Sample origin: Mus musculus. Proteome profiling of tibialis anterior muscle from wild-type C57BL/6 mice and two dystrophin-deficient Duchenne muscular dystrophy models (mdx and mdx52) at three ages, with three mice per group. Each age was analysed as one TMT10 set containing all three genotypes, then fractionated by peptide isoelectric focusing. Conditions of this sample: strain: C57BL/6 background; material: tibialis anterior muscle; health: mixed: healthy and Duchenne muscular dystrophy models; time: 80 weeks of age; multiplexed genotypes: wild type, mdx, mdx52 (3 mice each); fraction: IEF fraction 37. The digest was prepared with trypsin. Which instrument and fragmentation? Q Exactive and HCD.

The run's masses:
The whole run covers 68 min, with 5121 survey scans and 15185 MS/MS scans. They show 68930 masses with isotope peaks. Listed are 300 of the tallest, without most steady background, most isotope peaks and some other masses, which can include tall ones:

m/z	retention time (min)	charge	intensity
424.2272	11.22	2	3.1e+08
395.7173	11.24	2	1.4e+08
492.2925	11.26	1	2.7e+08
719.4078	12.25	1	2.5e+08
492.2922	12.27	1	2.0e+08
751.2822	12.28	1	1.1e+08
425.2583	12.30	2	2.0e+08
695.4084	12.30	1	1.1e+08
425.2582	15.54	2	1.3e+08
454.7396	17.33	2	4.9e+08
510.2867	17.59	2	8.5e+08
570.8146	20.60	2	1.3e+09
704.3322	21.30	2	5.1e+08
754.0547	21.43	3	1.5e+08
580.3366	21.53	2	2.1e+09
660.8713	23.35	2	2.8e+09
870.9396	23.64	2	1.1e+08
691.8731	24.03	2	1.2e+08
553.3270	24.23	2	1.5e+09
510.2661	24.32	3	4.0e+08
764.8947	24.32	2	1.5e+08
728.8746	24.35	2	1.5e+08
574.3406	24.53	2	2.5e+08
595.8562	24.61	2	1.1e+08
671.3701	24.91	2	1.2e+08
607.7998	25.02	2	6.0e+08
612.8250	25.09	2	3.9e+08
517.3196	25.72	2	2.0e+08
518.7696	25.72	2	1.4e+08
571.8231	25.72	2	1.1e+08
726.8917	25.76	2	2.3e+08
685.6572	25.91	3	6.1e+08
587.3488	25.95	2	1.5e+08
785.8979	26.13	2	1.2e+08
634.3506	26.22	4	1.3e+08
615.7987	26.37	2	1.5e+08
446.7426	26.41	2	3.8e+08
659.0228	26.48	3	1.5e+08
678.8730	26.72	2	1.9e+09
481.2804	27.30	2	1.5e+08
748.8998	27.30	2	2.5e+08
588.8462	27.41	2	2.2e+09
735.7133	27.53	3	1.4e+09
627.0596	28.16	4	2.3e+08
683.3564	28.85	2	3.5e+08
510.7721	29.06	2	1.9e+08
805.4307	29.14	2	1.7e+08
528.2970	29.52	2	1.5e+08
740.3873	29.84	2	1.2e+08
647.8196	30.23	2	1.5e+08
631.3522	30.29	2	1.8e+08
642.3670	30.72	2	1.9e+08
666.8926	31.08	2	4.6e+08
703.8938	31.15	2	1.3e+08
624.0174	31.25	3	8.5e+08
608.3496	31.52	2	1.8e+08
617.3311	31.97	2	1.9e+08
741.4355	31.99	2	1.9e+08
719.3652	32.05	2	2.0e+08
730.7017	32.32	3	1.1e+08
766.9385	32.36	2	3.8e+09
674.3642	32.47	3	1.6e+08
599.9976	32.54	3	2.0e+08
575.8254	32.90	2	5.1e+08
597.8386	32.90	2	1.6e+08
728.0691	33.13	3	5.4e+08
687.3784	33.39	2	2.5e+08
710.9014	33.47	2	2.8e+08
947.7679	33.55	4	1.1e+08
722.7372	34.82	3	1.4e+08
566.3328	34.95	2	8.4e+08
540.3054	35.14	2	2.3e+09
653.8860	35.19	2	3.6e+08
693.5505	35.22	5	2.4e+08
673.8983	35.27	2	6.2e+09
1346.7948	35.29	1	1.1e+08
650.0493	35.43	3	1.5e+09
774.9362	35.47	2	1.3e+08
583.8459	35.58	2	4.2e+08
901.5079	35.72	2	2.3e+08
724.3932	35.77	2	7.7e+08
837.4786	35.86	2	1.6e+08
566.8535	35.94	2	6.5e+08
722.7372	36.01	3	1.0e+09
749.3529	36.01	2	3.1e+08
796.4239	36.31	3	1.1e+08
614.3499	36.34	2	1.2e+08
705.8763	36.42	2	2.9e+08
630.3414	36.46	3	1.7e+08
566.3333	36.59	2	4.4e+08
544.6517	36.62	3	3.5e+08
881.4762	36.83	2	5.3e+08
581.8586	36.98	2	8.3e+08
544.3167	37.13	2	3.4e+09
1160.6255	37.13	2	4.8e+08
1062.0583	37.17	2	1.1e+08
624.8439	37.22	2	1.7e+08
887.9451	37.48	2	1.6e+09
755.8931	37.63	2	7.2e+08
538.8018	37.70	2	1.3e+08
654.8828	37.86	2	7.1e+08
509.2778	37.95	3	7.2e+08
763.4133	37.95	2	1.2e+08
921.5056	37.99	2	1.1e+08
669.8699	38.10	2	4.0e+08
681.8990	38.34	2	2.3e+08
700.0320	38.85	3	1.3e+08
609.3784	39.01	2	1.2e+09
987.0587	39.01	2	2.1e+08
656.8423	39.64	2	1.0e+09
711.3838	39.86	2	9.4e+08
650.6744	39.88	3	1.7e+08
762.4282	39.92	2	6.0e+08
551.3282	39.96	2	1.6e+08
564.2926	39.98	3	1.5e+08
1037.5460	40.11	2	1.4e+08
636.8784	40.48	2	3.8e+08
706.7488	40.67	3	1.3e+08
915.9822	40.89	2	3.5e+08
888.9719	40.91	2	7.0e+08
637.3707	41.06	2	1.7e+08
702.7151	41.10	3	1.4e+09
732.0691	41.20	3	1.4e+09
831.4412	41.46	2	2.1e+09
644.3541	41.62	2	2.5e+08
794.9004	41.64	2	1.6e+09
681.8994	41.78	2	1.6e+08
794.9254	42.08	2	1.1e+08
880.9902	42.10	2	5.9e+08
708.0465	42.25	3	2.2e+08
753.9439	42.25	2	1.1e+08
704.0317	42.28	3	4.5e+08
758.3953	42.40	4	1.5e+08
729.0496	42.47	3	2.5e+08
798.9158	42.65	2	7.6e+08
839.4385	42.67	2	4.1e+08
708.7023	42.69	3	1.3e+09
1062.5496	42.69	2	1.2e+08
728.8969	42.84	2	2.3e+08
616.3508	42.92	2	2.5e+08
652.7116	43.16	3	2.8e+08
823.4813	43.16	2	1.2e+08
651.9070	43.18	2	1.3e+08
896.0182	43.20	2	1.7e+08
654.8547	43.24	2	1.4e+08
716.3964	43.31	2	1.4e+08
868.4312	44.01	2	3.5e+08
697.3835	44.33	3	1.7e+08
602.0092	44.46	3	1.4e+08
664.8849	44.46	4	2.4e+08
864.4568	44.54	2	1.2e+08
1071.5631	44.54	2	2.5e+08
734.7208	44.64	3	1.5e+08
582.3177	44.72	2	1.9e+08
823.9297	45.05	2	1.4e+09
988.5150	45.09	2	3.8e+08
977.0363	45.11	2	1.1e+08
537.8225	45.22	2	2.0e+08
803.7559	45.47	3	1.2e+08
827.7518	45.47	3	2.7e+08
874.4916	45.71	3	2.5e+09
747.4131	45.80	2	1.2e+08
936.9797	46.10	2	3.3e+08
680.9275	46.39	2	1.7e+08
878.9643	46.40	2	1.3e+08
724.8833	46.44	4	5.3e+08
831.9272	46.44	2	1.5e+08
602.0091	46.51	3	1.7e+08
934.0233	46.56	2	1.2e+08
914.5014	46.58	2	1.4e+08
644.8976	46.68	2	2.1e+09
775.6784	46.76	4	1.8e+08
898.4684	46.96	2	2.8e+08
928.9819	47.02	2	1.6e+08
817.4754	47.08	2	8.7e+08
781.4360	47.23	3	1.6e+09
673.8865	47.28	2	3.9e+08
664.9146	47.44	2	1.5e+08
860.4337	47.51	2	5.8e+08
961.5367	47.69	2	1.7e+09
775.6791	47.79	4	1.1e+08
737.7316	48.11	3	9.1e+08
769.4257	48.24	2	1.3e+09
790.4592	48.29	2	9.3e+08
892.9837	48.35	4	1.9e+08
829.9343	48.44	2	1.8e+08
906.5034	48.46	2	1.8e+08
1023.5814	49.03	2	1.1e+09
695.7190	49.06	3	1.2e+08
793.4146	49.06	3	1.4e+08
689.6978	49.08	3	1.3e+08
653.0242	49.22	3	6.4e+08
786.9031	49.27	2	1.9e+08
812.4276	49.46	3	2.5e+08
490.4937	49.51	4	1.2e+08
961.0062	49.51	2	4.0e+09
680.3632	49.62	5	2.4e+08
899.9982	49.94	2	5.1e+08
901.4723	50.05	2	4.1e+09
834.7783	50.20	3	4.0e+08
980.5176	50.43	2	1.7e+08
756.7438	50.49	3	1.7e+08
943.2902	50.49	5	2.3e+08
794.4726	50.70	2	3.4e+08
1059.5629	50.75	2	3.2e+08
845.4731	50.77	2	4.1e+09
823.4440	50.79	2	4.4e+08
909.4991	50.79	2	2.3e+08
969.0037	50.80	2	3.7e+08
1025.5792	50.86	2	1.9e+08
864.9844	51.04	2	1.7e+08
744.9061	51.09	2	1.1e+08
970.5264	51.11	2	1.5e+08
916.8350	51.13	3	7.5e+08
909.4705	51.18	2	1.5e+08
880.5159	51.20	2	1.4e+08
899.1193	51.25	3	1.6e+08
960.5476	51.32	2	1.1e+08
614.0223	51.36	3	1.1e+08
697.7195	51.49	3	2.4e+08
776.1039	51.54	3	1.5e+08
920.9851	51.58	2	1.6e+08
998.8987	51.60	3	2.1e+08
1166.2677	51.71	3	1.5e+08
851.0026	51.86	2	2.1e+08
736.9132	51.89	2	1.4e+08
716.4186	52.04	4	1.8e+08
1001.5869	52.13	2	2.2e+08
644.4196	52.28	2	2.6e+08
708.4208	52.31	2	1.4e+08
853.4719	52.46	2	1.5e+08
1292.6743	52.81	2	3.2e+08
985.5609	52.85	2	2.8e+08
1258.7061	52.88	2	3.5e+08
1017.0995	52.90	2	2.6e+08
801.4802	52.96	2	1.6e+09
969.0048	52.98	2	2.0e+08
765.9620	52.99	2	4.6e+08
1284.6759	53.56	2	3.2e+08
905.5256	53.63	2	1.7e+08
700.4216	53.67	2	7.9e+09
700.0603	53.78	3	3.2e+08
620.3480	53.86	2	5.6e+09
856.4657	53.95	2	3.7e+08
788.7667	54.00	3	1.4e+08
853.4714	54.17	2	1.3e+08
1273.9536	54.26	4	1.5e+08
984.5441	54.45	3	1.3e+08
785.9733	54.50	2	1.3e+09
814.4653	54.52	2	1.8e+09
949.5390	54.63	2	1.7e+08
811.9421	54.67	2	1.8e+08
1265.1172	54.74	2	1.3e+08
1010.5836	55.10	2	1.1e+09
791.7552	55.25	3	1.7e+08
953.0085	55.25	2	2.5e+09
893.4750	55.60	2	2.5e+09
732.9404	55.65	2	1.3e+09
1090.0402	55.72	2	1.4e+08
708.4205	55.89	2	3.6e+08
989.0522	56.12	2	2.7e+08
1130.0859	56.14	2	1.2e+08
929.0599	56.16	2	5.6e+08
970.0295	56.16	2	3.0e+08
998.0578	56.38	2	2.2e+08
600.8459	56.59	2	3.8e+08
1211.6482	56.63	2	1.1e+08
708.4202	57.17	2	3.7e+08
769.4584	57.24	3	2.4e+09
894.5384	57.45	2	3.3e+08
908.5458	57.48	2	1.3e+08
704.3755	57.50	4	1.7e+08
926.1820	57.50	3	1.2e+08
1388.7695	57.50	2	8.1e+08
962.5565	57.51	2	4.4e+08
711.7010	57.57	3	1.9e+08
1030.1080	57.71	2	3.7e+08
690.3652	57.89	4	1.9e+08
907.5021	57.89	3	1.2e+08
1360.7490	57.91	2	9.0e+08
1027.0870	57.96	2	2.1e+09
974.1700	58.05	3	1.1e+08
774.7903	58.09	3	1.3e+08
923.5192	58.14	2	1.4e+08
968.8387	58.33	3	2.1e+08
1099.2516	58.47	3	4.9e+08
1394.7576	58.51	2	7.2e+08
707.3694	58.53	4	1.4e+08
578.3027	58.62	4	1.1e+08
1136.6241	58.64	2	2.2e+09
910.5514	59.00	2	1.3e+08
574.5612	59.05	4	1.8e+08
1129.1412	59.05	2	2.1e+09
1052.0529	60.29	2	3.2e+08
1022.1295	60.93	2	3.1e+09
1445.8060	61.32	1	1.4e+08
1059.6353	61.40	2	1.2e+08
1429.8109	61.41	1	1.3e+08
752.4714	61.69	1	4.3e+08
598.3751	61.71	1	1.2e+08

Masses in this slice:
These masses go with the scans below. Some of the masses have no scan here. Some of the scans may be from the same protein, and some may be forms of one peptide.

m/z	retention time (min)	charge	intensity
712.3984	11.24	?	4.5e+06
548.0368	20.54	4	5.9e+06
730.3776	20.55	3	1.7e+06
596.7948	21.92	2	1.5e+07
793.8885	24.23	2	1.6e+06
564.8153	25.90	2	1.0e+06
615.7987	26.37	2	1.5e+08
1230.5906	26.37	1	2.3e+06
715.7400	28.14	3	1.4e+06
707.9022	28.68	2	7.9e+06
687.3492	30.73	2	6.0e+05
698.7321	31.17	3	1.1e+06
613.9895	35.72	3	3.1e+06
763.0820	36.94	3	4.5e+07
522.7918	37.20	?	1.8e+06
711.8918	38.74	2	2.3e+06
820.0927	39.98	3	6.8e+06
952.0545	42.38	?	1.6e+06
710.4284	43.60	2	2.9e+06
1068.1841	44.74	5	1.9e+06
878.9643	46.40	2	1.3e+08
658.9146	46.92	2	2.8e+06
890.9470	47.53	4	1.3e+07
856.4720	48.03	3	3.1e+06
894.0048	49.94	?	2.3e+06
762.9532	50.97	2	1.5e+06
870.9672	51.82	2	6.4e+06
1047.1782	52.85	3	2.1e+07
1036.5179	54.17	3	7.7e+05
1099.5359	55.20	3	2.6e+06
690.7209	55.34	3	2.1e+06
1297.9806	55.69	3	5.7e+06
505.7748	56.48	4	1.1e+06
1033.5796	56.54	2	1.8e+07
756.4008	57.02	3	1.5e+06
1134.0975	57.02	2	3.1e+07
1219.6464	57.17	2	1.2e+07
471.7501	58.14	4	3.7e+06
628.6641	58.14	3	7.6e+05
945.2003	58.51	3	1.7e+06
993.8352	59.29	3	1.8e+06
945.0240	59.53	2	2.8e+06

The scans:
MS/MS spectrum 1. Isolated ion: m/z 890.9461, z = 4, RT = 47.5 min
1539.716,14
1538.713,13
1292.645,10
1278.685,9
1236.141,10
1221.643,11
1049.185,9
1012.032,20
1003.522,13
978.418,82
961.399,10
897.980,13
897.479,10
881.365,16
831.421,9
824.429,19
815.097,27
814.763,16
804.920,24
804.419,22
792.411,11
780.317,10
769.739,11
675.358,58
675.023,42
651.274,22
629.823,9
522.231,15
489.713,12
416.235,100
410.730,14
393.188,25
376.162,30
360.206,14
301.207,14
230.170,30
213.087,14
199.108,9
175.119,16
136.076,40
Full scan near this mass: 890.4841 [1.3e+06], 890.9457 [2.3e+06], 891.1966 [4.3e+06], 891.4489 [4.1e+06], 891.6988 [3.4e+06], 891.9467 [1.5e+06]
Proposed sequence: (+229.16)-ADFREPNAQVSRPIPDIGGGYIPTEEEW(+31.99)R
P(correct): 0.40
Annotated peaks: 136.076: imm(Y), 175.119: y1, 199.108: internal-PT, 213.087: internal-PD, 230.170: intact tag, 301.207: b1, 360.206: b4 2+, 376.162: y2-NH3, 393.188: y2, 416.235: b2, 489.713: y7 2+, 522.231: y3, 629.823: b9 2+, 651.274: y4, 675.023: b16 3+, 675.358: b16 3+ 13C, 769.739: b20 3+, 780.317: y5, 792.411: b12-NH3 2+, 831.421: b5-NH3, 881.365: y6, 897.479: b14-NH3 2+, 897.980: b14-NH3 2+ 13C, 961.399: y7-NH3, 978.418: y7, 1003.522: b16-NH3 2+, 1012.032: b16 2+, 1049.185: y27 3+, 1538.713: y13, 1539.716: y13 13C

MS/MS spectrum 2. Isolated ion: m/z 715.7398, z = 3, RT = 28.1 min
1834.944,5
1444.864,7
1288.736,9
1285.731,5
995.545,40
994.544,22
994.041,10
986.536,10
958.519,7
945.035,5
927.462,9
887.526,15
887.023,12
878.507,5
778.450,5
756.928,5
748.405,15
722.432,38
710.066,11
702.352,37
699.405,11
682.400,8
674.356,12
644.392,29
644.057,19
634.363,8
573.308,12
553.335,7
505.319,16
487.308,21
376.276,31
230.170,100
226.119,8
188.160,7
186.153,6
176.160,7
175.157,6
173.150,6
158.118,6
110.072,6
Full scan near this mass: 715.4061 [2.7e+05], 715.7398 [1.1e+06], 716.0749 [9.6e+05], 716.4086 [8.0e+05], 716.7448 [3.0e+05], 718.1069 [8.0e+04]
Proposed sequence: (+229.16)-DK(+100.02)EPQLK(+229.16)NEEK(+229.16)
P(correct): 0.90
Annotated peaks: 230.170: intact tag, 376.276: y1, 487.308: y2-H2O, 505.319: y2, 553.335: y5 2+, 573.308: b2, 634.363: y3, 674.356: a3, 699.405: b7 2+, 702.352: b3, 710.066: parent-NH3 3+, 722.432: y8 2+, 748.405: y4, 927.462: b5

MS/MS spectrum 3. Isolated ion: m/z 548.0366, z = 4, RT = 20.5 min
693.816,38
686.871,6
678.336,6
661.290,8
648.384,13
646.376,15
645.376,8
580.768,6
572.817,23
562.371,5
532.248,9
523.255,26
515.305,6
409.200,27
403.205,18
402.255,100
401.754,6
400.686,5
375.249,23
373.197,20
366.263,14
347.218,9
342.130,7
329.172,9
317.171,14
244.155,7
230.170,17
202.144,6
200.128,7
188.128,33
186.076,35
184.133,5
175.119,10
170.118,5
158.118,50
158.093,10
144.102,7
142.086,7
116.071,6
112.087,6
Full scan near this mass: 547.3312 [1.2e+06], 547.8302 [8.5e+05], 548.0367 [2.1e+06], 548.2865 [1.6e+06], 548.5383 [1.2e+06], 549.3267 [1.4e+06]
Proposed sequence: (+229.16)-TK(+229.16)DPEDLDREEGNGR
P(correct): 0.99
Annotated peaks: 112.087: imm(R-NH3), 158.093: y1-NH3, 175.119: y1, 230.170: intact tag, 342.130: internal-DPE, 400.686: y7-NH3 2+, 402.255: b3 2+, 403.205: y4, 409.200: y7 2+, 515.305: b5 2+, 523.255: y9 2+, 532.248: y5, 572.817: b6 2+, 580.768: y10 2+, 661.290: y6, 686.871: b8 2+, 693.816: y12 2+

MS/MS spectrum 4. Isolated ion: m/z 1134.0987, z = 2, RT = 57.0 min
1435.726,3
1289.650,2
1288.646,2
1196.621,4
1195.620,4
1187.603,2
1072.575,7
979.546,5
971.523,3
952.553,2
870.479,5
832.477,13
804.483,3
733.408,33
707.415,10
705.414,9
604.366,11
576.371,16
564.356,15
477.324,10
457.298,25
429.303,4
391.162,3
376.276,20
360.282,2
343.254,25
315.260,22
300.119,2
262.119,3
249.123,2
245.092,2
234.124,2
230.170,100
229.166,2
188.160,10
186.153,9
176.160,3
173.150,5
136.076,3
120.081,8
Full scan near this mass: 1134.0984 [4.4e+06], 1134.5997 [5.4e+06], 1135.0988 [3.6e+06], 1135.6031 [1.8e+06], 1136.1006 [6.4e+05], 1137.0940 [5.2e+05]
Proposed sequence: (+229.16)-INFEVFTDTTYE(+14.02)STK(+229.16)
P(correct): 0.90
Annotated peaks: 120.081: imm(F), 136.076: imm(Y), 230.170: intact tag, 234.124: internal-NF-CO, 249.123: internal-FT, 262.119: internal-NF, 315.260: a1, 343.254: b1, 376.276: y1, 391.162: internal-NFE, 429.303: a2, 457.298: b2, 477.324: y2, 564.356: y3, 576.371: a3, 604.366: b3, 705.414: a4, 707.415: y4, 733.408: b4, 804.483: a5, 832.477: b5, 870.479: y5, 971.523: y6, 979.546: b6, 1072.575: y7, 1187.603: y8, 1195.620: b8, 1196.621: b8 13C, 1288.646: y9, 1289.650: y9 13C, 1435.726: y10

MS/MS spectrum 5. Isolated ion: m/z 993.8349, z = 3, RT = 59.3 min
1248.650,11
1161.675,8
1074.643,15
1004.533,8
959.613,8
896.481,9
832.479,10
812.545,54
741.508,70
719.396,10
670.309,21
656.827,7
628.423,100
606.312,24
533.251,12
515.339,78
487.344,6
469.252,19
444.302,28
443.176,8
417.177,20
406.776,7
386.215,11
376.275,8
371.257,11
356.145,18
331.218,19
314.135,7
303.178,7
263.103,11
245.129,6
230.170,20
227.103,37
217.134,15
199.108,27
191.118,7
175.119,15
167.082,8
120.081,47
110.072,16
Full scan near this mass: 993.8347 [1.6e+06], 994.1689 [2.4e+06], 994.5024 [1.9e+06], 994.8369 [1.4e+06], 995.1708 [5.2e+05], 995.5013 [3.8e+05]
Proposed sequence: (+229.16)-TLALLAFDSPEESPFGDLLHM(+15.99)M(+15.99)QR
P(correct): 0.90
Annotated peaks: 110.072: imm(H), 120.081: imm(F), 175.119: y1, 199.108: internal-PE-CO, 217.134: internal-PF-CO, 227.103: internal-PE, 230.170: intact tag, 245.129: internal-PF, 263.103: internal-FD, 303.178: y2, 314.135: internal-SPE, 331.218: b1, 356.145: internal-PEE, 386.215: y3-CH4SO, 417.177: internal-PFGD, 443.176: internal-SPEE, 444.302: b2, 487.344: a3, 515.339: b3, 533.251: y4-CH4SO, 628.423: b4, 670.309: y5-CH4SO, 741.508: b5, 812.545: b6, 896.481: y7-CH4SO, 959.613: b7, 1074.643: b8, 1161.675: b9

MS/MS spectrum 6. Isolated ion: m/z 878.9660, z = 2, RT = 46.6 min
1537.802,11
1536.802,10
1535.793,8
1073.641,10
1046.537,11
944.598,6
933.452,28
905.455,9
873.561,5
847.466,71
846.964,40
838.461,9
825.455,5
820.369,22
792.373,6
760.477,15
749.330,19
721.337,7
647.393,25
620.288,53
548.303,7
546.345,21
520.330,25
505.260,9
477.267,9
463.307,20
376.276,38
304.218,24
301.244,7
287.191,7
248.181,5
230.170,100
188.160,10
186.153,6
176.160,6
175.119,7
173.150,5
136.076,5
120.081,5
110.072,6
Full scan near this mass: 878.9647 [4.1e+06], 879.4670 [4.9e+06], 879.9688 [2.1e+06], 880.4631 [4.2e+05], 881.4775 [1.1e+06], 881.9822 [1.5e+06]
Proposed sequence: (+229.16)-GW(+31.99)DEALLTM(+15.99)SK(+229.16)
P(correct): 0.90
Annotated peaks: 230.170: intact tag, 287.191: b1, 376.276: y1, 463.307: y2, 477.267: a2, 505.260: b2, 546.345: y3-CH4SO, 620.288: b3, 647.393: y4-CH4SO, 721.337: a4, 749.330: b4, 760.477: y5-CH4SO, 792.373: a5, 820.369: b5, 846.964: parent-CH4SO 2+, 847.466: parent-CH4SO 2+ 13C, 873.561: y6-CH4SO, 905.455: a6, 933.452: b6, 944.598: y7-CH4SO, 1046.537: b7, 1073.641: y8-CH4SO

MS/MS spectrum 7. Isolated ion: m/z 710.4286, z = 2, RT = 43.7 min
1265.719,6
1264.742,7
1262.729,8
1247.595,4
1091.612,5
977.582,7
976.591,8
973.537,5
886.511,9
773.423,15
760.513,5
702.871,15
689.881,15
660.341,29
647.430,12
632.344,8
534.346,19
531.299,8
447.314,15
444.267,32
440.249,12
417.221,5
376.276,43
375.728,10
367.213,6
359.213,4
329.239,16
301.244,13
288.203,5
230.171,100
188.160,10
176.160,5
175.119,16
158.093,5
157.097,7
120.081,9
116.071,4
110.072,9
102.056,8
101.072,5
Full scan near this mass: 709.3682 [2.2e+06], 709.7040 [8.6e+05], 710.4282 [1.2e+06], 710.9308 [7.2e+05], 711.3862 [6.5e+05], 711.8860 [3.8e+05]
Proposed sequence: (+229.16)-VDSEILSAK(+229.16)
P(correct): 0.99
Annotated peaks: 102.056: imm(E), 230.171: intact tag, 301.244: a1, 329.239: b1, 376.276: y1, 444.267: b2, 447.314: y2, 531.299: b3, 534.346: y3, 632.344: a4, 647.430: y4, 660.341: b4, 760.513: y5, 773.423: b5, 886.511: b6, 973.537: b7, 976.591: y7, 1091.612: y8

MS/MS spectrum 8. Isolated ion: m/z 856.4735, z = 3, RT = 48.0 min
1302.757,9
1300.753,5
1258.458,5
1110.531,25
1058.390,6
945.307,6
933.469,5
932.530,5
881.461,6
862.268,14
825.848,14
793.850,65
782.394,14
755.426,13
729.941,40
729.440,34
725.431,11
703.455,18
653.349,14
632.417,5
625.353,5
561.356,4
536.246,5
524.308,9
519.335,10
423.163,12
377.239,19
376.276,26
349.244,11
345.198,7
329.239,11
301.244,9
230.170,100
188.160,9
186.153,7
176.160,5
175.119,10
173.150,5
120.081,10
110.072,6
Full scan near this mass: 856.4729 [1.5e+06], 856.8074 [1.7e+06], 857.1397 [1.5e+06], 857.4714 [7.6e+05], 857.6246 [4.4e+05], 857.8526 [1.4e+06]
Proposed sequence: (+229.16)-FFEEVNDPAK(+229.16)NDALE(+14.02)K(+229.16)
P(correct): 0.90
Annotated peaks: 120.081: imm(F), 230.170: intact tag, 349.244: a1, 376.276: y1, 377.239: b1, 519.335: y2, 524.308: b2, 625.353: a3, 632.417: y3, 653.349: b3, 703.455: y4, 729.440: y9 2+, 729.941: y9 2+ 13C, 755.426: internal-PAK(+229.16)ND, 782.394: b4, 881.461: b5, 932.530: y6, 1110.531: b7

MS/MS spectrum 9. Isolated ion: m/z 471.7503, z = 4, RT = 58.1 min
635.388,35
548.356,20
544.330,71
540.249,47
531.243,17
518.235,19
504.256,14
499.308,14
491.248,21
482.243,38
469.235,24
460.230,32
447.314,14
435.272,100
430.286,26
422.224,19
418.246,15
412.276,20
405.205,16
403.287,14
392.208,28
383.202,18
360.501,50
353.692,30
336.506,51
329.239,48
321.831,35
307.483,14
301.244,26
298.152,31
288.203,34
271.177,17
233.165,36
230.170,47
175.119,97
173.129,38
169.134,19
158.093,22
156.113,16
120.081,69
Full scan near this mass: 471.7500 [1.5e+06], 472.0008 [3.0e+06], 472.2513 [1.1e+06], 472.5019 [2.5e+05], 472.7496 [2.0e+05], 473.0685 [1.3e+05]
Proposed sequence: (+229.16)-VTNPVGEDVASIFLR plus a calcium ion in place of two protons (+37.947 Da), site not determined
P(correct): 0.90
Annotated peaks: 120.081: imm(F), 158.093: y1-NH3, 175.119: y1, 230.170: intact tag, 271.177: y2-NH3, 288.203: y2, 301.244: a1, 329.239: b1, 412.276: b2-H2O, 418.246: y3-NH3, 430.286: b2, 435.272: y3, 544.330: b3, 548.356: y4, 635.388: y5

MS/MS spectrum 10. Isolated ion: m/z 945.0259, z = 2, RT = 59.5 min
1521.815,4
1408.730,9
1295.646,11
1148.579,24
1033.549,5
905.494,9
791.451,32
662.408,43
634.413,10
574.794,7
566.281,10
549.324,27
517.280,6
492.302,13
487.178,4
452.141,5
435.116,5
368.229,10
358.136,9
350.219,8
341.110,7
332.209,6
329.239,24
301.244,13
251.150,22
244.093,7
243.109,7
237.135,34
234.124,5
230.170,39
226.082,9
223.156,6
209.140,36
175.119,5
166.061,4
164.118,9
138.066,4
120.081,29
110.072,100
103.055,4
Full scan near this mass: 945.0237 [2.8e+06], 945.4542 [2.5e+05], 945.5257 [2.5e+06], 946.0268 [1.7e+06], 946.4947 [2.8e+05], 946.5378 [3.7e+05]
Proposed sequence: (+229.16)-VYGIENQDFLLHVL
P(correct): 0.99
Annotated peaks: 110.072: imm(H), 120.081: imm(F), 209.140: internal-HV-CO, 223.156: internal-LH-CO, 226.082: internal-EN-H2O, 230.170: intact tag, 237.135: internal-HV, 243.109: internal-NQ, 244.093: internal-EN, 251.150: internal-LH, 301.244: a1, 329.239: b1, 350.219: y3-H2O, 358.136: internal-NQD, 368.229: y3, 487.178: internal-ENQD, 492.302: b2, 549.324: b3, 634.413: a4, 662.408: b4, 791.451: b5, 905.494: b6, 1033.549: b7, 1148.579: b8, 1295.646: b9, 1408.730: b10, 1521.815: b11

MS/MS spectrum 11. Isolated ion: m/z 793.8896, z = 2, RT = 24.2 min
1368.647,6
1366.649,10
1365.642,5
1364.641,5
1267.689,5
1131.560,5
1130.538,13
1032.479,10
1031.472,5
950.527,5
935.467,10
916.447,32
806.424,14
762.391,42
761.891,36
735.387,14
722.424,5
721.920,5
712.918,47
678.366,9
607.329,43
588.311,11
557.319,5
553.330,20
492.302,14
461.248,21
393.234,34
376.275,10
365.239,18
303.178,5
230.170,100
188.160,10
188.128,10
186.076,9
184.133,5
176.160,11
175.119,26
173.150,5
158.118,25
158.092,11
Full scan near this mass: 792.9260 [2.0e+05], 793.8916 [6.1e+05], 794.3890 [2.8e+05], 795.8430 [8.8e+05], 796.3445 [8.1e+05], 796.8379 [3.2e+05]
Proposed sequence: (+229.16)-YVDAGAETM(+15.99)TQR
P(correct): 0.99
Annotated peaks: 158.092: y1-NH3, 175.119: y1, 230.170: intact tag, 303.178: y2, 365.239: a1, 393.234: b1, 492.302: b2, 588.311: y5-CH4SO, 607.329: b3, 678.366: b4, 735.387: b5, 761.891: parent-CH4SO 2+, 762.391: parent-CH4SO 2+ 13C, 806.424: b6, 916.447: y9-CH4SO, 935.467: b7, 1031.472: y10-CH4SO, 1130.538: y11-CH4SO

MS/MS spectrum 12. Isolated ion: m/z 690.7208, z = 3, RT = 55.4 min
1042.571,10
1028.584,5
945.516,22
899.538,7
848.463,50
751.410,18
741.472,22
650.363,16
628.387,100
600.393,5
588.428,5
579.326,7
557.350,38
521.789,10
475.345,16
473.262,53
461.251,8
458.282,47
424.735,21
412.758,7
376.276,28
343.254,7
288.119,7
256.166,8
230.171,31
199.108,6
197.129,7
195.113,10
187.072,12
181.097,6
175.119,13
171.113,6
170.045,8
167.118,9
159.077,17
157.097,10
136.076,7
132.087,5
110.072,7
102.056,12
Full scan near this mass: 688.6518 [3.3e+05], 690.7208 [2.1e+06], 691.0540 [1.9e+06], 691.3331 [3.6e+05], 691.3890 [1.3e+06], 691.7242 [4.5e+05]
Proposed sequence: (+229.16)-LDVAITGEPPPTATW(+3.99)LR
P(correct): 0.85
Annotated peaks: 102.056: imm(E), 159.077: internal-TG, 167.118: internal-PP-CO, 171.113: internal-VA, 175.119: y1, 181.097: internal-PT-H2O, 187.072: internal-GE, 195.113: internal-PP, 199.108: internal-PT, 230.171: intact tag, 288.119: internal-TGE, 343.254: b1, 424.735: y7 2+, 458.282: b2, 461.251: y3-NH3, 473.262: y8 2+, 521.789: y9 2+, 557.350: b3, 579.326: y4, 600.393: a4, 628.387: b4, 650.363: y5, 741.472: b5, 751.410: y6, 848.463: y7, 899.538: b7, 945.516: y8, 1028.584: b8, 1042.571: y9

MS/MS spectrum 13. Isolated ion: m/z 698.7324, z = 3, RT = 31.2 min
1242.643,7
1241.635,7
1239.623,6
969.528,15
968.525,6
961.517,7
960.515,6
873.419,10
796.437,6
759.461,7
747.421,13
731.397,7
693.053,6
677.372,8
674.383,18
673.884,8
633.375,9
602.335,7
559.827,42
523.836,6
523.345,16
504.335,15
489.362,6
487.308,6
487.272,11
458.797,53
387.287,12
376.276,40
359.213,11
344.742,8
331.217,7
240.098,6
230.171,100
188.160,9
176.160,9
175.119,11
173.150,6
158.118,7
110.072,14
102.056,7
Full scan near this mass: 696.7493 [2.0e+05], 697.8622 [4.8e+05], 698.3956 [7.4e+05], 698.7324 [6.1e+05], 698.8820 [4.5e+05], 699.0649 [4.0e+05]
Proposed sequence: (+229.16)-TK(+229.16)IDSDLDNEQK(+229.16) with an M+1 precursor
P(correct): 0.99
Annotated peaks: 102.056: imm(E), 230.171: intact tag, 331.217: b1, 344.742: b2 2+, 376.276: y1, 458.797: b4 2+, 487.308: y2-NH3, 504.335: y2, 559.827: b6 2+, 633.375: y3, 673.884: b8 2+, 674.383: b8 2+ 13C, 747.421: y4

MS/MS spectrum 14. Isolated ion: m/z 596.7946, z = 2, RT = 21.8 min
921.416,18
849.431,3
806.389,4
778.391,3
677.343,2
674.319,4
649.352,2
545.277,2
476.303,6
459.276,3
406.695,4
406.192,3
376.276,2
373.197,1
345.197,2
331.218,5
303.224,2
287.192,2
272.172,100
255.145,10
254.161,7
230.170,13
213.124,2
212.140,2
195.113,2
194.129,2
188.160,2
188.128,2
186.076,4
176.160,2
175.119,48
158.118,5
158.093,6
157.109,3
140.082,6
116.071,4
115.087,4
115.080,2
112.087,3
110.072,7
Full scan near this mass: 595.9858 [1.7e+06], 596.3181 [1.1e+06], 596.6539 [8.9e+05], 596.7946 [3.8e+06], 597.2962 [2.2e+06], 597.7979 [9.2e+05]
Proposed sequence: (+229.16)-TQW(+31.99)EDPR
P(correct): 0.90
Annotated peaks: 112.087: imm(R-NH3), 157.109: y1-H2O, 158.093: y1-NH3, 175.119: y1, 230.170: intact tag, 254.161: y2-H2O, 255.145: y2-NH3, 272.172: y2, 303.224: a1, 331.218: b1, 459.276: b2, 649.352: a3, 677.343: b3, 778.391: a4, 806.389: b4, 921.416: b5

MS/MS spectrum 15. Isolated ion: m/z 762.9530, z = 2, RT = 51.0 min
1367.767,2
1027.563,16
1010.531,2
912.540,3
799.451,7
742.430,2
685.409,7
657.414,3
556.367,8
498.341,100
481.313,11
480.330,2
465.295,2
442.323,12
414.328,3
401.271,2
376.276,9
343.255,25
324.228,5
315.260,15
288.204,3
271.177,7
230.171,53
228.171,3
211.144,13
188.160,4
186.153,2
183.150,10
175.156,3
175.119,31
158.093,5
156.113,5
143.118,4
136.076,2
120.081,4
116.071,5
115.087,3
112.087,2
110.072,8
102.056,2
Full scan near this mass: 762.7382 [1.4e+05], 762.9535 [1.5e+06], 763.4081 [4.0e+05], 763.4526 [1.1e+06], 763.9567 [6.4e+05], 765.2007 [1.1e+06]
Proposed sequence: (+229.16)-IVNEGGIDPLLR
P(correct): 0.99
Annotated peaks: 102.056: imm(E), 112.087: imm(R-NH3), 158.093: y1-NH3, 175.119: y1, 183.150: internal-PL-CO, 211.144: internal-PL, 230.171: intact tag, 271.177: y2-NH3, 288.204: y2, 315.260: a1, 324.228: internal-PLL, 343.255: b1, 414.328: a2, 442.323: b2, 480.330: y4-H2O, 481.313: y4-NH3, 498.341: y4, 556.367: b3, 657.414: a4, 685.409: b4, 742.430: b5, 799.451: b6, 912.540: b7, 1010.531: b8-NH3, 1027.563: b8

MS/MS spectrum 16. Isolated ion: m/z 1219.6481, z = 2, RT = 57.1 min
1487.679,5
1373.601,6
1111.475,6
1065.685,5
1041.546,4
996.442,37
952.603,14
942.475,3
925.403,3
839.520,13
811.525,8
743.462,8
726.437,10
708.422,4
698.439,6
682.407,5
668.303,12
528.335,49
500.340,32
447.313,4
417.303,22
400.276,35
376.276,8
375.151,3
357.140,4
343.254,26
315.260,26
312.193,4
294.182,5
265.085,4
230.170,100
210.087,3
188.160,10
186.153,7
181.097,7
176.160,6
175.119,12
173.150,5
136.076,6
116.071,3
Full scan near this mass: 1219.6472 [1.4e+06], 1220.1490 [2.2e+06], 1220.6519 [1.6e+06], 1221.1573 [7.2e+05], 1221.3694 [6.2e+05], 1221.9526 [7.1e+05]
Proposed sequence: (+229.16)-IGQPTLLLYVDAGAETM(+31.99)TQR
P(correct): 0.85
Annotated peaks: 136.076: imm(Y), 175.119: y1, 230.170: intact tag, 265.085: internal-TM(+31.99), 294.182: internal-PTL-H2O, 312.193: internal-PTL, 315.260: a1, 343.254: b1, 400.276: b2, 500.340: a3, 528.335: b3, 668.303: y5, 698.439: a5, 708.422: b5-H2O, 726.437: b5, 811.525: a6, 839.520: b6, 925.403: y8, 952.603: b7, 996.442: y9, 1065.685: b8, 1111.475: y10, 1373.601: y12

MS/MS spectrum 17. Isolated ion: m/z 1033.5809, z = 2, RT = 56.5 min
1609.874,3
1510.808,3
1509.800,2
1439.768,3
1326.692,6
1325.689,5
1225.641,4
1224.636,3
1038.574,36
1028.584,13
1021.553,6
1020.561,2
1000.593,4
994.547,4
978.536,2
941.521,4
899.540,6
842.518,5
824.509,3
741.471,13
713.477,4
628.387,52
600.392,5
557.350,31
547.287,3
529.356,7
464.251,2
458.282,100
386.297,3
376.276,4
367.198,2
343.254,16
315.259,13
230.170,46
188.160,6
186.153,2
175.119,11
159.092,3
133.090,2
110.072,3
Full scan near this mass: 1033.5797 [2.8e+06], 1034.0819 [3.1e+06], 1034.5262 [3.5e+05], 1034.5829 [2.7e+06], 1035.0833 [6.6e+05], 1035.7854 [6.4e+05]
Relative to scan 12, this peptide measures about 3.99 Da lighter. Shared peaks include scan 12's b1, b2, b3, b4, b5, b7, b8 and y1. Moved by the same mass: that scan's y8 to 941.521, y9 to 1038.574.
Proposed sequence: (+229.16)-LDVAITGEPPPTATWLR
P(correct): 0.99
Annotated peaks: 159.092: imm(W), 175.119: y1, 230.170: intact tag, 315.259: a1, 343.254: b1, 367.198: internal-PPTA, 458.282: b2, 464.251: internal-PPPTA, 529.356: a3, 557.350: b3, 600.392: a4, 628.387: b4, 713.477: a5, 741.471: b5, 824.509: b6-H2O, 842.518: b6, 899.540: b7, 941.521: y8, 1000.593: a8, 1020.561: y9-H2O, 1021.553: y9-NH3, 1028.584: b8, 1038.574: y9, 1224.636: y11, 1225.641: y11 13C, 1325.689: y12, 1326.692: y12 13C, 1509.800: y14, 1510.808: y14 13C

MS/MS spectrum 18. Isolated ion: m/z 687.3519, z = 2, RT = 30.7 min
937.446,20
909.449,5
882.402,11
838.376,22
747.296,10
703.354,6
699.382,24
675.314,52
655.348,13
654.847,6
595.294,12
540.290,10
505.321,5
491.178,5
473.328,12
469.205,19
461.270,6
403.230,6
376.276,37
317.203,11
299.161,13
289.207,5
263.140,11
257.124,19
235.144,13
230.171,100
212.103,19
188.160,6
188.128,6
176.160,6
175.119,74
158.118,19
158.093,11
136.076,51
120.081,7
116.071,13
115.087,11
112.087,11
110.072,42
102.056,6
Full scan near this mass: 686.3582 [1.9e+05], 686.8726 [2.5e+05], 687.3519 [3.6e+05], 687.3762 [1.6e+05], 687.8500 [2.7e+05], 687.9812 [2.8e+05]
Proposed sequence: (+229.16)-SNEDYVYVR
P(correct): 0.98
Annotated peaks: 102.056: imm(E), 112.087: imm(R-NH3), 136.076: imm(Y), 158.093: y1-NH3, 175.119: y1, 230.171: intact tag, 289.207: a1, 317.203: b1, 675.314: b4, 699.382: y5, 838.376: b5, 909.449: a6, 937.446: b6

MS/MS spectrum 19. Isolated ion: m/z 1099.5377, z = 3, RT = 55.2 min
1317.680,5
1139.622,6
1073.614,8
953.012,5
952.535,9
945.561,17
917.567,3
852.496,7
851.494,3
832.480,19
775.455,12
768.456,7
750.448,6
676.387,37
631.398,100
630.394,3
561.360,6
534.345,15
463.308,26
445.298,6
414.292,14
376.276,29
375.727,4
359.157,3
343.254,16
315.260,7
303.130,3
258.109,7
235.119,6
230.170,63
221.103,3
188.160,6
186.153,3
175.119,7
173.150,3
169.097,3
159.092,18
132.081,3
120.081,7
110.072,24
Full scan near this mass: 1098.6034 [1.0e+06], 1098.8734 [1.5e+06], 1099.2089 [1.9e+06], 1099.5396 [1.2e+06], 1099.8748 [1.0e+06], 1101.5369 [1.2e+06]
Proposed sequence: (+229.16)-LAFDVGLQEDATGEAC(+57.02)WWTM(+15.99)HPASK(+229.16) with an M+2 precursor
P(correct): 0.70
Lower-ranked matches: (+229.16)-LAFDVGLQEDATGEAC(+57.02)WW(+15.99)TMHPASK(+229.16) with an M+2 precursor, probability 0.15; (+229.16)-LAFDVGLQEDATGEAC(+57.02)W(+15.99)WTMHPASK(+229.16) with an M+2 precursor, probability 0.15
Too few site-determining ions to place the modification firmly.
Annotated peaks, taking the likeliest candidate: 110.072: imm(H), 120.081: imm(F), 159.092: imm(W), 169.097: internal-PA, 230.170: intact tag, 235.119: internal-HP, 258.109: internal-QE, 315.260: a1, 343.254: b1, 359.157: internal-ATGE, 375.727: y5-H2O 2+, 376.276: y1, 414.292: b2, 445.298: y2-H2O, 463.308: y2, 534.345: y3, 561.360: b3, 631.398: y4, 676.387: b4, 750.448: y5-H2O, 768.456: y5, 775.455: b5, 832.480: b6, 851.494: y6-CH4SO, 852.496: y6-CH4SO 13C, 917.567: a7, 945.561: b7, 952.535: y7-CH4SO, 1073.614: b8, 1317.680: b10

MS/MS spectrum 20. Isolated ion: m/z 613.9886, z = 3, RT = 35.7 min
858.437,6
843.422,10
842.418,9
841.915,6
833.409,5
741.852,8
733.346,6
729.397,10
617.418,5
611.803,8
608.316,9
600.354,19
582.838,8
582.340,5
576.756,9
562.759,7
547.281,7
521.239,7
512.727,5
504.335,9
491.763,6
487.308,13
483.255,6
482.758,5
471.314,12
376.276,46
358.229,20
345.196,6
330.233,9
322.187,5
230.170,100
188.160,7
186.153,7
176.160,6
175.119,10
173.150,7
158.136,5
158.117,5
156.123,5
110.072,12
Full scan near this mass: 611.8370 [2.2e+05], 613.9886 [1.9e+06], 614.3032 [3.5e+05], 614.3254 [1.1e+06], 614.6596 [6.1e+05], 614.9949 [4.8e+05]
Proposed sequence: not identified

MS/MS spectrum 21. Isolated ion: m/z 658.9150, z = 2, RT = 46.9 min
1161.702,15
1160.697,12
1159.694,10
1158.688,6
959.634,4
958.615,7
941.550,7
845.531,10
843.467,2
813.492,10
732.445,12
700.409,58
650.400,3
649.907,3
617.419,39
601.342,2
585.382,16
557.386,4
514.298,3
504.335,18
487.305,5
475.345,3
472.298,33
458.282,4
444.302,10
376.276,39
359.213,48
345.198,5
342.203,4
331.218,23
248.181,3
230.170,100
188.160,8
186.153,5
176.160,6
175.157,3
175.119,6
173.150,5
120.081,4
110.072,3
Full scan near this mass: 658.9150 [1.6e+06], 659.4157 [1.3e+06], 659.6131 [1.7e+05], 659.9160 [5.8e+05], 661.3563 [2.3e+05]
Proposed sequence: (+229.16)-ELLDLQK(+229.16)
P(correct): 0.98
Annotated peaks: 230.170: intact tag, 331.218: a1, 342.203: internal-LLD, 359.213: b1, 376.276: y1, 444.302: a2, 472.298: b2, 487.305: y2-NH3, 504.335: y2, 557.386: a3, 585.382: b3, 617.419: y3, 649.907: parent-H2O 2+, 650.400: parent-NH3 2+, 700.409: b4, 732.445: y4, 813.492: b5, 845.531: y5, 941.550: b6, 958.615: y6

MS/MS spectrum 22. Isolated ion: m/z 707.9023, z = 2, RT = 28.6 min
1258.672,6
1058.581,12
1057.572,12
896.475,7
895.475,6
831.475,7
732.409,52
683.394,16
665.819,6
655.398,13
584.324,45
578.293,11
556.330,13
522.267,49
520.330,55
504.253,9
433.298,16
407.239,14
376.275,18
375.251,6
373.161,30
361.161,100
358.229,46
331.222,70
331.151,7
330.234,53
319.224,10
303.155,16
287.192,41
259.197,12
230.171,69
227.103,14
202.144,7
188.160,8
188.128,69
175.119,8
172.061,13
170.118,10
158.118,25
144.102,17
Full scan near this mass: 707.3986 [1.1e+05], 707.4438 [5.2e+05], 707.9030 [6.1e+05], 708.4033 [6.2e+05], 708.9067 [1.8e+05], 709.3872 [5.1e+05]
Proposed sequence: (+229.16)-GAPEVPDSGK(+229.16)
P(correct): 0.99
Annotated peaks: 230.171: intact tag, 259.197: a1, 287.192: b1, 330.234: a2, 358.229: b2, 376.275: y1, 407.239: y6-H2O 2+, 433.298: y2, 520.330: y3, 556.330: a4, 584.324: b4, 655.398: a5, 683.394: b5, 732.409: y5, 831.475: y6, 895.475: b7, 1057.572: y8, 1058.581: y8 13C

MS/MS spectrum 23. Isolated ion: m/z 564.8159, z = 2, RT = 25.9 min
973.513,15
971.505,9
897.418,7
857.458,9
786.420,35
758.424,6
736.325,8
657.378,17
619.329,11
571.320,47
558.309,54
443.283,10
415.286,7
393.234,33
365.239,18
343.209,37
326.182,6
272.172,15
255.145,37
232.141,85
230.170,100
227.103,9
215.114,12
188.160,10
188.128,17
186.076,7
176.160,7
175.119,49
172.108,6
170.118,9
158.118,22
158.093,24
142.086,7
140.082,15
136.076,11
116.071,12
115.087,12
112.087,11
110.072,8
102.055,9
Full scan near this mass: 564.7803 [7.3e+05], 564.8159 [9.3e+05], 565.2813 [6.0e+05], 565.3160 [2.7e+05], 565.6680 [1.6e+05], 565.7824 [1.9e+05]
Proposed sequence: (+229.16)-NVDVEAPR
P(correct): 0.99
Annotated peaks: 102.055: imm(E), 112.087: imm(R-NH3), 158.093: y1-NH3, 175.119: y1, 230.170: intact tag, 255.145: y2-NH3, 272.172: y2, 326.182: y3-NH3, 343.209: y3, 415.286: a2, 443.283: b2, 558.309: b3, 571.320: y5, 657.378: b4, 758.424: a5, 786.420: b5, 857.458: b6

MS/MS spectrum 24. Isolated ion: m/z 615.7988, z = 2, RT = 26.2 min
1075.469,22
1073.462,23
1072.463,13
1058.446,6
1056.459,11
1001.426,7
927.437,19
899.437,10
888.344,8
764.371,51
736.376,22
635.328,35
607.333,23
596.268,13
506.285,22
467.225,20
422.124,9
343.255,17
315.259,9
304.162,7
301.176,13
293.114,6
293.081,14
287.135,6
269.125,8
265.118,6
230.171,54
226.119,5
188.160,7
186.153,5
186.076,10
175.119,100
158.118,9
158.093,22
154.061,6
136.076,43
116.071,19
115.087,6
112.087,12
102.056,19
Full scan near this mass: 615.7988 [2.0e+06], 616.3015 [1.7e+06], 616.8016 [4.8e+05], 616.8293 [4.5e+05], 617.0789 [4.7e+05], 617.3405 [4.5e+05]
Proposed sequence: (+229.16)-LM(+31.99)EEYER
P(correct): 0.90
Annotated peaks: 102.056: imm(E), 112.087: imm(R-NH3), 136.076: imm(Y), 158.093: y1-NH3, 175.119: y1, 230.171: intact tag, 265.118: internal-EY-CO, 287.135: y2-NH3, 293.081: internal-M(+31.99)E, 293.114: internal-EY, 304.162: y2, 315.259: a1, 343.255: b1, 422.124: internal-M(+31.99)EE, 467.225: y3, 506.285: b2, 596.268: y4, 607.333: a3, 635.328: b3, 736.376: a4, 764.371: b4, 888.344: y6, 899.437: a5, 927.437: b5

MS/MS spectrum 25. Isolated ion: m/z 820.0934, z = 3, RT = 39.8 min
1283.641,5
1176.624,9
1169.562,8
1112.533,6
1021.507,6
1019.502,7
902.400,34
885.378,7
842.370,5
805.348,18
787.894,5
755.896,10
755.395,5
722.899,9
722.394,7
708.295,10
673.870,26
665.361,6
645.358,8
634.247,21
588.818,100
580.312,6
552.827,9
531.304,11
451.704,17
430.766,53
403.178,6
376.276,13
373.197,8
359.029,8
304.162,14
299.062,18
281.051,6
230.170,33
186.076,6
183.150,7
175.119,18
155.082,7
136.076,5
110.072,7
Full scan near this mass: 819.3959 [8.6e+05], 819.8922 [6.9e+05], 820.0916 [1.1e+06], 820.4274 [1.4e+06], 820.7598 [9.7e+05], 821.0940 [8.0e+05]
Proposed sequence: (+229.16)-GK(+229.16)TDSNDLGPLPPGW(+31.99)EER
P(correct): 0.85
Annotated peaks: 155.082: internal-GP, 175.119: y1, 230.170: intact tag, 304.162: y2, 403.178: y6 2+, 430.766: b4 2+, 451.704: y7 2+, 531.304: b6 2+, 588.818: b7 2+, 634.247: y4-NH3, 645.358: b8 2+, 665.361: b9-NH3 2+, 673.870: b9 2+, 708.295: y5, 722.394: b10 2+, 722.899: b10 2+ 13C, 805.348: y6, 885.378: y7-NH3, 902.400: y7, 1112.533: y9, 1169.562: y10, 1176.624: b7

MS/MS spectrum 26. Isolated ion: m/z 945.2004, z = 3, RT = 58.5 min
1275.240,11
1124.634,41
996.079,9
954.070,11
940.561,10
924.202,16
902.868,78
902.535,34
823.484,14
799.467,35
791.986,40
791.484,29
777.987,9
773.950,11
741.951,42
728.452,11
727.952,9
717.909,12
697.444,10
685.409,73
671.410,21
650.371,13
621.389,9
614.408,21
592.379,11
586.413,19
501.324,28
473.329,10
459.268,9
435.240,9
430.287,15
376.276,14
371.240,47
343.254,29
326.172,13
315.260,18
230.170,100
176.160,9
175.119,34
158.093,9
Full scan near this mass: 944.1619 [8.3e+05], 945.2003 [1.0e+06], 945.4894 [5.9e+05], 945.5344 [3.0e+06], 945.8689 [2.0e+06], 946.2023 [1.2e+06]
Proposed sequence: (+229.16)-LSAIM(+15.99)EK(+229.16)GELVPLDTVLDM(+15.99)LR
P(correct): 0.90
Annotated peaks: 158.093: y1-NH3, 175.119: y1, 230.170: intact tag, 315.260: a1, 326.172: internal-PLD, 343.254: b1, 371.240: y3-CH4SO, 430.287: b2, 435.240: y3, 473.329: a3, 501.324: b3, 586.413: a4, 614.408: b4, 697.444: b5-CH4SO, 773.950: b10 2+, 799.467: y7-CH4SO, 823.484: b11 2+, 1124.634: y10-CH4SO

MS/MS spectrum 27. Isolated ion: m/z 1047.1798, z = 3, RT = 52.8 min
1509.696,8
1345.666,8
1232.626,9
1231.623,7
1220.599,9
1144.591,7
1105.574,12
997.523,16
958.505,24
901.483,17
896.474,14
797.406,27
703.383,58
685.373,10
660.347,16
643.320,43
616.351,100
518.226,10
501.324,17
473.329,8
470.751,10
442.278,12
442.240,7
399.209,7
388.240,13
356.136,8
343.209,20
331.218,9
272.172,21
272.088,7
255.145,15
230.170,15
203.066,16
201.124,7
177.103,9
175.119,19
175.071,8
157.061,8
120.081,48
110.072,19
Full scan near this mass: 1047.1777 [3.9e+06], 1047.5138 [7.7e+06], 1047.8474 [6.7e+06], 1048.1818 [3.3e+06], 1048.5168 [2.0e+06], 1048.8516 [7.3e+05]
Proposed sequence: (+229.16)-TGLDSPTGFDSSDITANSFTVHW(+31.99)VAPR
P(correct): 0.90
Annotated peaks: 110.072: imm(H), 120.081: imm(F), 157.061: internal-SS-H2O, 175.071: internal-SS, 175.119: y1, 201.124: internal-TV, 203.066: internal-DS, 230.170: intact tag, 255.145: y2-NH3, 272.172: y2, 331.218: b1, 343.209: y3, 356.136: internal-HW(+31.99), 388.240: b2, 399.209: y6 2+, 442.278: y4, 473.329: a3, 501.324: b3, 518.226: internal-PTGFD, 616.351: b4, 643.320: y5-NH3, 660.347: y5, 685.373: b5-H2O, 703.383: b5, 797.406: y6, 896.474: y7, 901.483: b7, 958.505: b8, 997.523: y8, 1105.574: b9, 1144.591: y9, 1220.599: b10, 1231.623: y10, 1232.626: y10 13C, 1345.666: y11, 1509.696: b13

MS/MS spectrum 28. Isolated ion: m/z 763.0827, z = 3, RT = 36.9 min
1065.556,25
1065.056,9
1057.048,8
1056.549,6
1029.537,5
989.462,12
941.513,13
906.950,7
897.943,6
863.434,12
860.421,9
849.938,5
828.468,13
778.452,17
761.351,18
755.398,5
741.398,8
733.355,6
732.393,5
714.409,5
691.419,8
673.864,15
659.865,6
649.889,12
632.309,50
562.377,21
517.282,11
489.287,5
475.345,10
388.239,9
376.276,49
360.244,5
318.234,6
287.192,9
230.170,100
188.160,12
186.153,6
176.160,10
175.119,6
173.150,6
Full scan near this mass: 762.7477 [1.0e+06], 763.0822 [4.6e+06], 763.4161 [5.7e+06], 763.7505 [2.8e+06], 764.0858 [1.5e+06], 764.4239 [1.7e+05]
Proposed sequence: (+229.16)-GTEDEVEK(+229.16)YSESVK(+229.16)
P(correct): 0.99
Annotated peaks: 230.170: intact tag, 287.192: b1, 360.244: a2, 376.276: y1, 388.239: b2, 475.345: y2, 489.287: a3, 517.282: b3, 562.377: y3, 632.309: b4, 649.889: y7 2+, 673.864: b8 2+, 691.419: y4, 714.409: y8 2+, 733.355: a5, 755.398: b9 2+, 761.351: b5, 778.452: y5, 828.468: y10 2+, 860.421: b6, 863.434: b11 2+, 897.943: b12-H2O 2+, 906.950: b12 2+, 941.513: y6, 989.462: b7

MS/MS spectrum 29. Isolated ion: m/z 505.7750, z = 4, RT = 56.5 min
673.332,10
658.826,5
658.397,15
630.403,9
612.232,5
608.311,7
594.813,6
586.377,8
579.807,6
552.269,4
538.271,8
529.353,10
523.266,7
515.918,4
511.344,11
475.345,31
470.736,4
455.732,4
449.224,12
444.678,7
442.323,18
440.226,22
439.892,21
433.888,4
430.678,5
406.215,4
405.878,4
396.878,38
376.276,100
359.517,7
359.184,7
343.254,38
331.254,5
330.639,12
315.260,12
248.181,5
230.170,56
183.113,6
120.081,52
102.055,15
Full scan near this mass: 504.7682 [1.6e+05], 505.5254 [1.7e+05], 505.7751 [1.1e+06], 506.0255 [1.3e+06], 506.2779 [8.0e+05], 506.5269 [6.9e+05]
Proposed sequence: (+229.16)-LVSEFPYIEAEVK(+229.16) plus a calcium ion in place of two protons (+37.947 Da), site not determined
P(correct): 0.90
Annotated peaks: 102.055: imm(E), 120.081: imm(F), 230.170: intact tag, 315.260: a1, 343.254: b1, 376.276: y1, 442.323: b2, 475.345: y2, 511.344: b3-H2O, 529.353: b3, 586.377: y3-H2O, 608.311: y8 2+, 612.232: internal-PYIE(+37.95)A, 630.403: a4, 658.397: b4, 673.332: y9-NH3 2+

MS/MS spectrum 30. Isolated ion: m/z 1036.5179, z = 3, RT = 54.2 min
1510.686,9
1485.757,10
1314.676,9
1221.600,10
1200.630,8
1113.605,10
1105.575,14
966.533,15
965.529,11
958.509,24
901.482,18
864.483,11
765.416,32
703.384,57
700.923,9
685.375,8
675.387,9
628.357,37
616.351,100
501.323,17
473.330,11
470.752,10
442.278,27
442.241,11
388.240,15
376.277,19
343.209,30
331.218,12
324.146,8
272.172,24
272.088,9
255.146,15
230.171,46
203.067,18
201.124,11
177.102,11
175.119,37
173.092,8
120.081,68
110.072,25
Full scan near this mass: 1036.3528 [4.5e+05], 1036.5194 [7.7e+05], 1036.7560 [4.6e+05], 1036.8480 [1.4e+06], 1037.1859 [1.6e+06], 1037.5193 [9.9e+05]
Compared with scan 27, the neutral mass is about 31.99 Da lighter. Recurring here: that scan's b5, b7, b8, b9, y1, y2, y3 and y4. Moved by the same mass: scan 27's y5 to 628.357, y6 to 765.416, y7 to 864.483, y8 to 965.529.
Proposed sequence: (+229.16)-TGLDSPTGFDSSDITANSFTVHWVAPR
P(correct): 0.99
Annotated peaks: 110.072: imm(H), 120.081: imm(F), 173.092: internal-TA, 175.119: y1, 201.124: internal-TV, 203.067: internal-DS, 230.171: intact tag, 255.146: y2-NH3, 272.172: y2, 324.146: internal-HW, 331.218: b1, 343.209: y3, 388.240: b2, 442.278: y4, 473.330: a3, 501.323: b3, 616.351: b4, 628.357: y5, 675.387: a5, 685.375: b5-H2O, 703.384: b5, 765.416: y6, 864.483: y7, 901.482: b7, 958.509: b8, 965.529: y8, 1105.575: b9, 1485.757: y13

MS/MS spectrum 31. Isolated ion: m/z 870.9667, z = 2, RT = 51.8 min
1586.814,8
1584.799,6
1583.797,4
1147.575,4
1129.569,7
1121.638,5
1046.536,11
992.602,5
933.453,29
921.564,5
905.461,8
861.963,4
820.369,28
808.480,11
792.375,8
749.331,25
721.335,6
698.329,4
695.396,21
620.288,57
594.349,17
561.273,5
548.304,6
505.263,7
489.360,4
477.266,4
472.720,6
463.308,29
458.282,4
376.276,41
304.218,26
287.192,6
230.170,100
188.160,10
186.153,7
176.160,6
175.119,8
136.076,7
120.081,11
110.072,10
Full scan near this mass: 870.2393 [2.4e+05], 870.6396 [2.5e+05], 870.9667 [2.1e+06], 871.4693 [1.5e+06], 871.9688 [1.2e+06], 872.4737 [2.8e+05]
Compared with scan 6, the neutral mass is about 16.00 Da lighter. Shared peaks include scan 6's b2, b3, b4, b5, b6, b7, y1 and y2.
Proposed sequence: (+229.16)-GW(+31.99)DEALLTMSK(+229.16)
P(correct): 0.90
Annotated peaks: 230.170: intact tag, 287.192: b1, 376.276: y1, 463.308: y2, 477.266: a2, 505.263: b2, 594.349: y3, 620.288: b3, 695.396: y4, 721.335: a4, 749.331: b4, 792.375: a5, 808.480: y5, 820.369: b5, 861.963: parent-H2O 2+, 905.461: a6, 921.564: y6, 933.453: b6, 992.602: y7, 1046.536: b7, 1121.638: y8, 1129.569: b8-H2O, 1147.575: b8

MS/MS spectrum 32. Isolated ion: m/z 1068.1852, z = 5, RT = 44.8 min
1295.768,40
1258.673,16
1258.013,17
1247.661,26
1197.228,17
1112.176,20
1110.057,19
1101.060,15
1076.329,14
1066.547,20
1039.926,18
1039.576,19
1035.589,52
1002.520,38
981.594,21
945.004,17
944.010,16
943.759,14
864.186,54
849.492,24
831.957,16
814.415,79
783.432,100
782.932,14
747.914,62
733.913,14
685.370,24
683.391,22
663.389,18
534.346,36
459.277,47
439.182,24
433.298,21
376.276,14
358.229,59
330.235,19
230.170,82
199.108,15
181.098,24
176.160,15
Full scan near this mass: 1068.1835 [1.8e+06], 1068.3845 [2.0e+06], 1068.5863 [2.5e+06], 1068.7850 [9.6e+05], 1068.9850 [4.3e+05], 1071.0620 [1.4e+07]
Proposed sequence: (+229.16)-QTPEEPPK(+229.16)EAPPEDQSPTAEEPTGIFLK(+229.16)K(+229.16)PDSVSVETGK(+229.16) with an M+1 precursor
P(correct): 0.99
Annotated peaks: 181.098: internal-TP-H2O, 199.108: internal-TP, 230.170: intact tag, 330.235: a1, 358.229: b1, 376.276: y1, 433.298: y2, 439.182: internal-PPED, 459.277: b2, 534.346: y3, 663.389: y4, 683.391: b8 2+, 685.370: b4, 747.914: b9 2+, 783.432: b10 2+, 814.415: b5, 831.957: b11 2+, 849.492: y6, 864.186: y18 3+, 945.004: b13 2+, 981.594: y12 2+, 1002.520: b14 2+, 1035.589: y8, 1039.926: y23 3+, 1066.547: b15 2+, 1101.060: b16-H2O 2+, 1110.057: b16 2+, 1247.661: y10, 1295.768: y18 2+

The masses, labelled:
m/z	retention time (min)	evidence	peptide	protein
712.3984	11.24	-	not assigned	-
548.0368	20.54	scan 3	(+229.16)-TK(+229.16)DPEDLDREEGNGR	Nexn
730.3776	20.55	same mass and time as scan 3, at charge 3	(+229.16)-TK(+229.16)DPEDLDREEGNGR	Nexn
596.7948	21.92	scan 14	(+229.16)-TQW(+31.99)EDPR	Nedd4 (or a close relative)
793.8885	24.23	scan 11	(+229.16)-YVDAGAETM(+15.99)TQR	Ak1
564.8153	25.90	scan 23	(+229.16)-NVDVEAPR	Mybpc2
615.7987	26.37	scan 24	(+229.16)-LM(+31.99)EEYER	Actn2
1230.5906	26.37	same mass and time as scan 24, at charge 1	(+229.16)-LM(+31.99)EEYER	Actn2
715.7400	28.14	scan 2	(+229.16)-DK(+100.02)EPQLK(+229.16)NEEK(+229.16)	Trdn
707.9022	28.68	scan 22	(+229.16)-GAPEVPDSGK(+229.16)	Trdn
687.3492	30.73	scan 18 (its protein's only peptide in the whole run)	(+229.16)-SNEDYVYVR	Hivep1 (or a close relative) (rests on one peptide)
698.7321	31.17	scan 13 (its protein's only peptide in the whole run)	(+229.16)-TK(+229.16)IDSDLDNEQK(+229.16) with an M+1 precursor	Tgtp1 (rests on one peptide)
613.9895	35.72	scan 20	not assigned	-
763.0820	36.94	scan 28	(+229.16)-GTEDEVEK(+229.16)YSESVK(+229.16)	Tpm2
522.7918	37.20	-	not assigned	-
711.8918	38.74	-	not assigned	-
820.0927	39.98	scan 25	(+229.16)-GK(+229.16)TDSNDLGPLPPGW(+31.99)EER	Nedd4
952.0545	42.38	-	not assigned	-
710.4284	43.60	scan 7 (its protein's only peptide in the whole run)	(+229.16)-VDSEILSAK(+229.16)	Mms19 (rests on one peptide)
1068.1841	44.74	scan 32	(+229.16)-QTPEEPPK(+229.16)EAPPEDQSPTAEEPTGIFLK(+229.16)K(+229.16)PDSVSVETGK(+229.16) with an M+1 precursor	Mybpc2
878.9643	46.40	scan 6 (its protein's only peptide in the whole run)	(+229.16)-GW(+31.99)DEALLTM(+15.99)SK(+229.16)	Fkbp3 (rests on one peptide)
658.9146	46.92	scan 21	(+229.16)-ELLDLQK(+229.16)	Ryr1
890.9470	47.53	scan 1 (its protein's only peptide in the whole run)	(+229.16)-ADFREPNAQVSRPIPDIGGGYIPTEEEW(+31.99)R (only a guess)	Ociad1, if the peptide is right (rests on one peptide)
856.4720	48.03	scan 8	(+229.16)-FFEEVNDPAK(+229.16)NDALE(+14.02)K(+229.16)	Acadvl
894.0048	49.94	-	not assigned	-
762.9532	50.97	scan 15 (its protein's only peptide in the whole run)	(+229.16)-IVNEGGIDPLLR	Pxdn (rests on one peptide)
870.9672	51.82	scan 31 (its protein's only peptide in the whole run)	(+229.16)-GW(+31.99)DEALLTMSK(+229.16)	Fkbp3 (rests on one peptide)
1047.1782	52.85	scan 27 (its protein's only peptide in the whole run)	(+229.16)-TGLDSPTGFDSSDITANSFTVHW(+31.99)VAPR	Fn1 (rests on one peptide)
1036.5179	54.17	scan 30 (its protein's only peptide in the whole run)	(+229.16)-TGLDSPTGFDSSDITANSFTVHWVAPR	Fn1 (rests on one peptide)
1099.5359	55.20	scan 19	(+229.16)-LAFDVGLQEDATGEAC(+57.02)WWTM(+15.99)HPASK(+229.16) with an M+2 precursor (site uncertain)	Ryr1
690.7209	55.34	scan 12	(+229.16)-LDVAITGEPPPTATW(+3.99)LR	Mybpc2
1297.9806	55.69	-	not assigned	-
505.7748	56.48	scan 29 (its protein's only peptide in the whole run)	(+229.16)-LVSEFPYIEAEVK(+229.16) with a calcium ion in place of two protons (+37.947 Da) (unlocalised)	Gpd2 (rests on one peptide)
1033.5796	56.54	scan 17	(+229.16)-LDVAITGEPPPTATWLR	Mybpc2
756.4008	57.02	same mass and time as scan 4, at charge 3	(+229.16)-INFEVFTDTTYE(+14.02)STK(+229.16)	Mybpc2
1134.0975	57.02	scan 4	(+229.16)-INFEVFTDTTYE(+14.02)STK(+229.16)	Mybpc2
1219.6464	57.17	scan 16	(+229.16)-IGQPTLLLYVDAGAETM(+31.99)TQR	Ak1
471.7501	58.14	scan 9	(+229.16)-VTNPVGEDVASIFLR and a calcium ion in place of two protons (+37.947 Da), position not fixed by the fragments	Mybpc2
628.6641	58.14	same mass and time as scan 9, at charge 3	(+229.16)-VTNPVGEDVASIFLR and a calcium ion in place of two protons (+37.947 Da), position not fixed by the fragments	Mybpc2
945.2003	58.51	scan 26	(+229.16)-LSAIM(+15.99)EK(+229.16)GELVPLDTVLDM(+15.99)LR	Ak1
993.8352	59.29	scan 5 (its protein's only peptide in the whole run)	(+229.16)-TLALLAFDSPEESPFGDLLHM(+15.99)M(+15.99)QR	Gid8 (rests on one peptide)
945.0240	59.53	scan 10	(+229.16)-VYGIENQDFLLHVL	Ryr1

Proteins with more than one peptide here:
- Scans 2 and 22: 2 peptides of Triadin (Trdn, E9Q9K5). These scans cover residues 482-492 and 552-561 of its 693 residues.
- Scans 4, 9, 12, 17, 23 and 32: 5 peptides of Myosin-binding protein C, fast-type (Mybpc2, Q5XKE0). These scans cover residues 25-63, 146-153, 559-575, 615-629 and 683-697 of its 1136 residues.
- Scans 10, 19 and 21: 3 peptides of Ryanodine receptor 1 (Ryr1, E9PZQ0). These scans cover residues 132-156, 2510-2523 and 4018-4024 of its 5035 residues.
- Scans 11, 16 and 26: 3 peptides of Adenylate kinase isoenzyme 1 (Ak1, Q9R0Y5). These scans cover residues 57-77 and 109-128 of its 194 residues.
- Scans 14 and 25: 2 peptides of E3 ubiquitin-protein ligase NEDD4 (Nedd4, P46935). These scans cover residues 452-469 and 486-492 of its 887 residues. 1 of the peptides could also come from a close relative.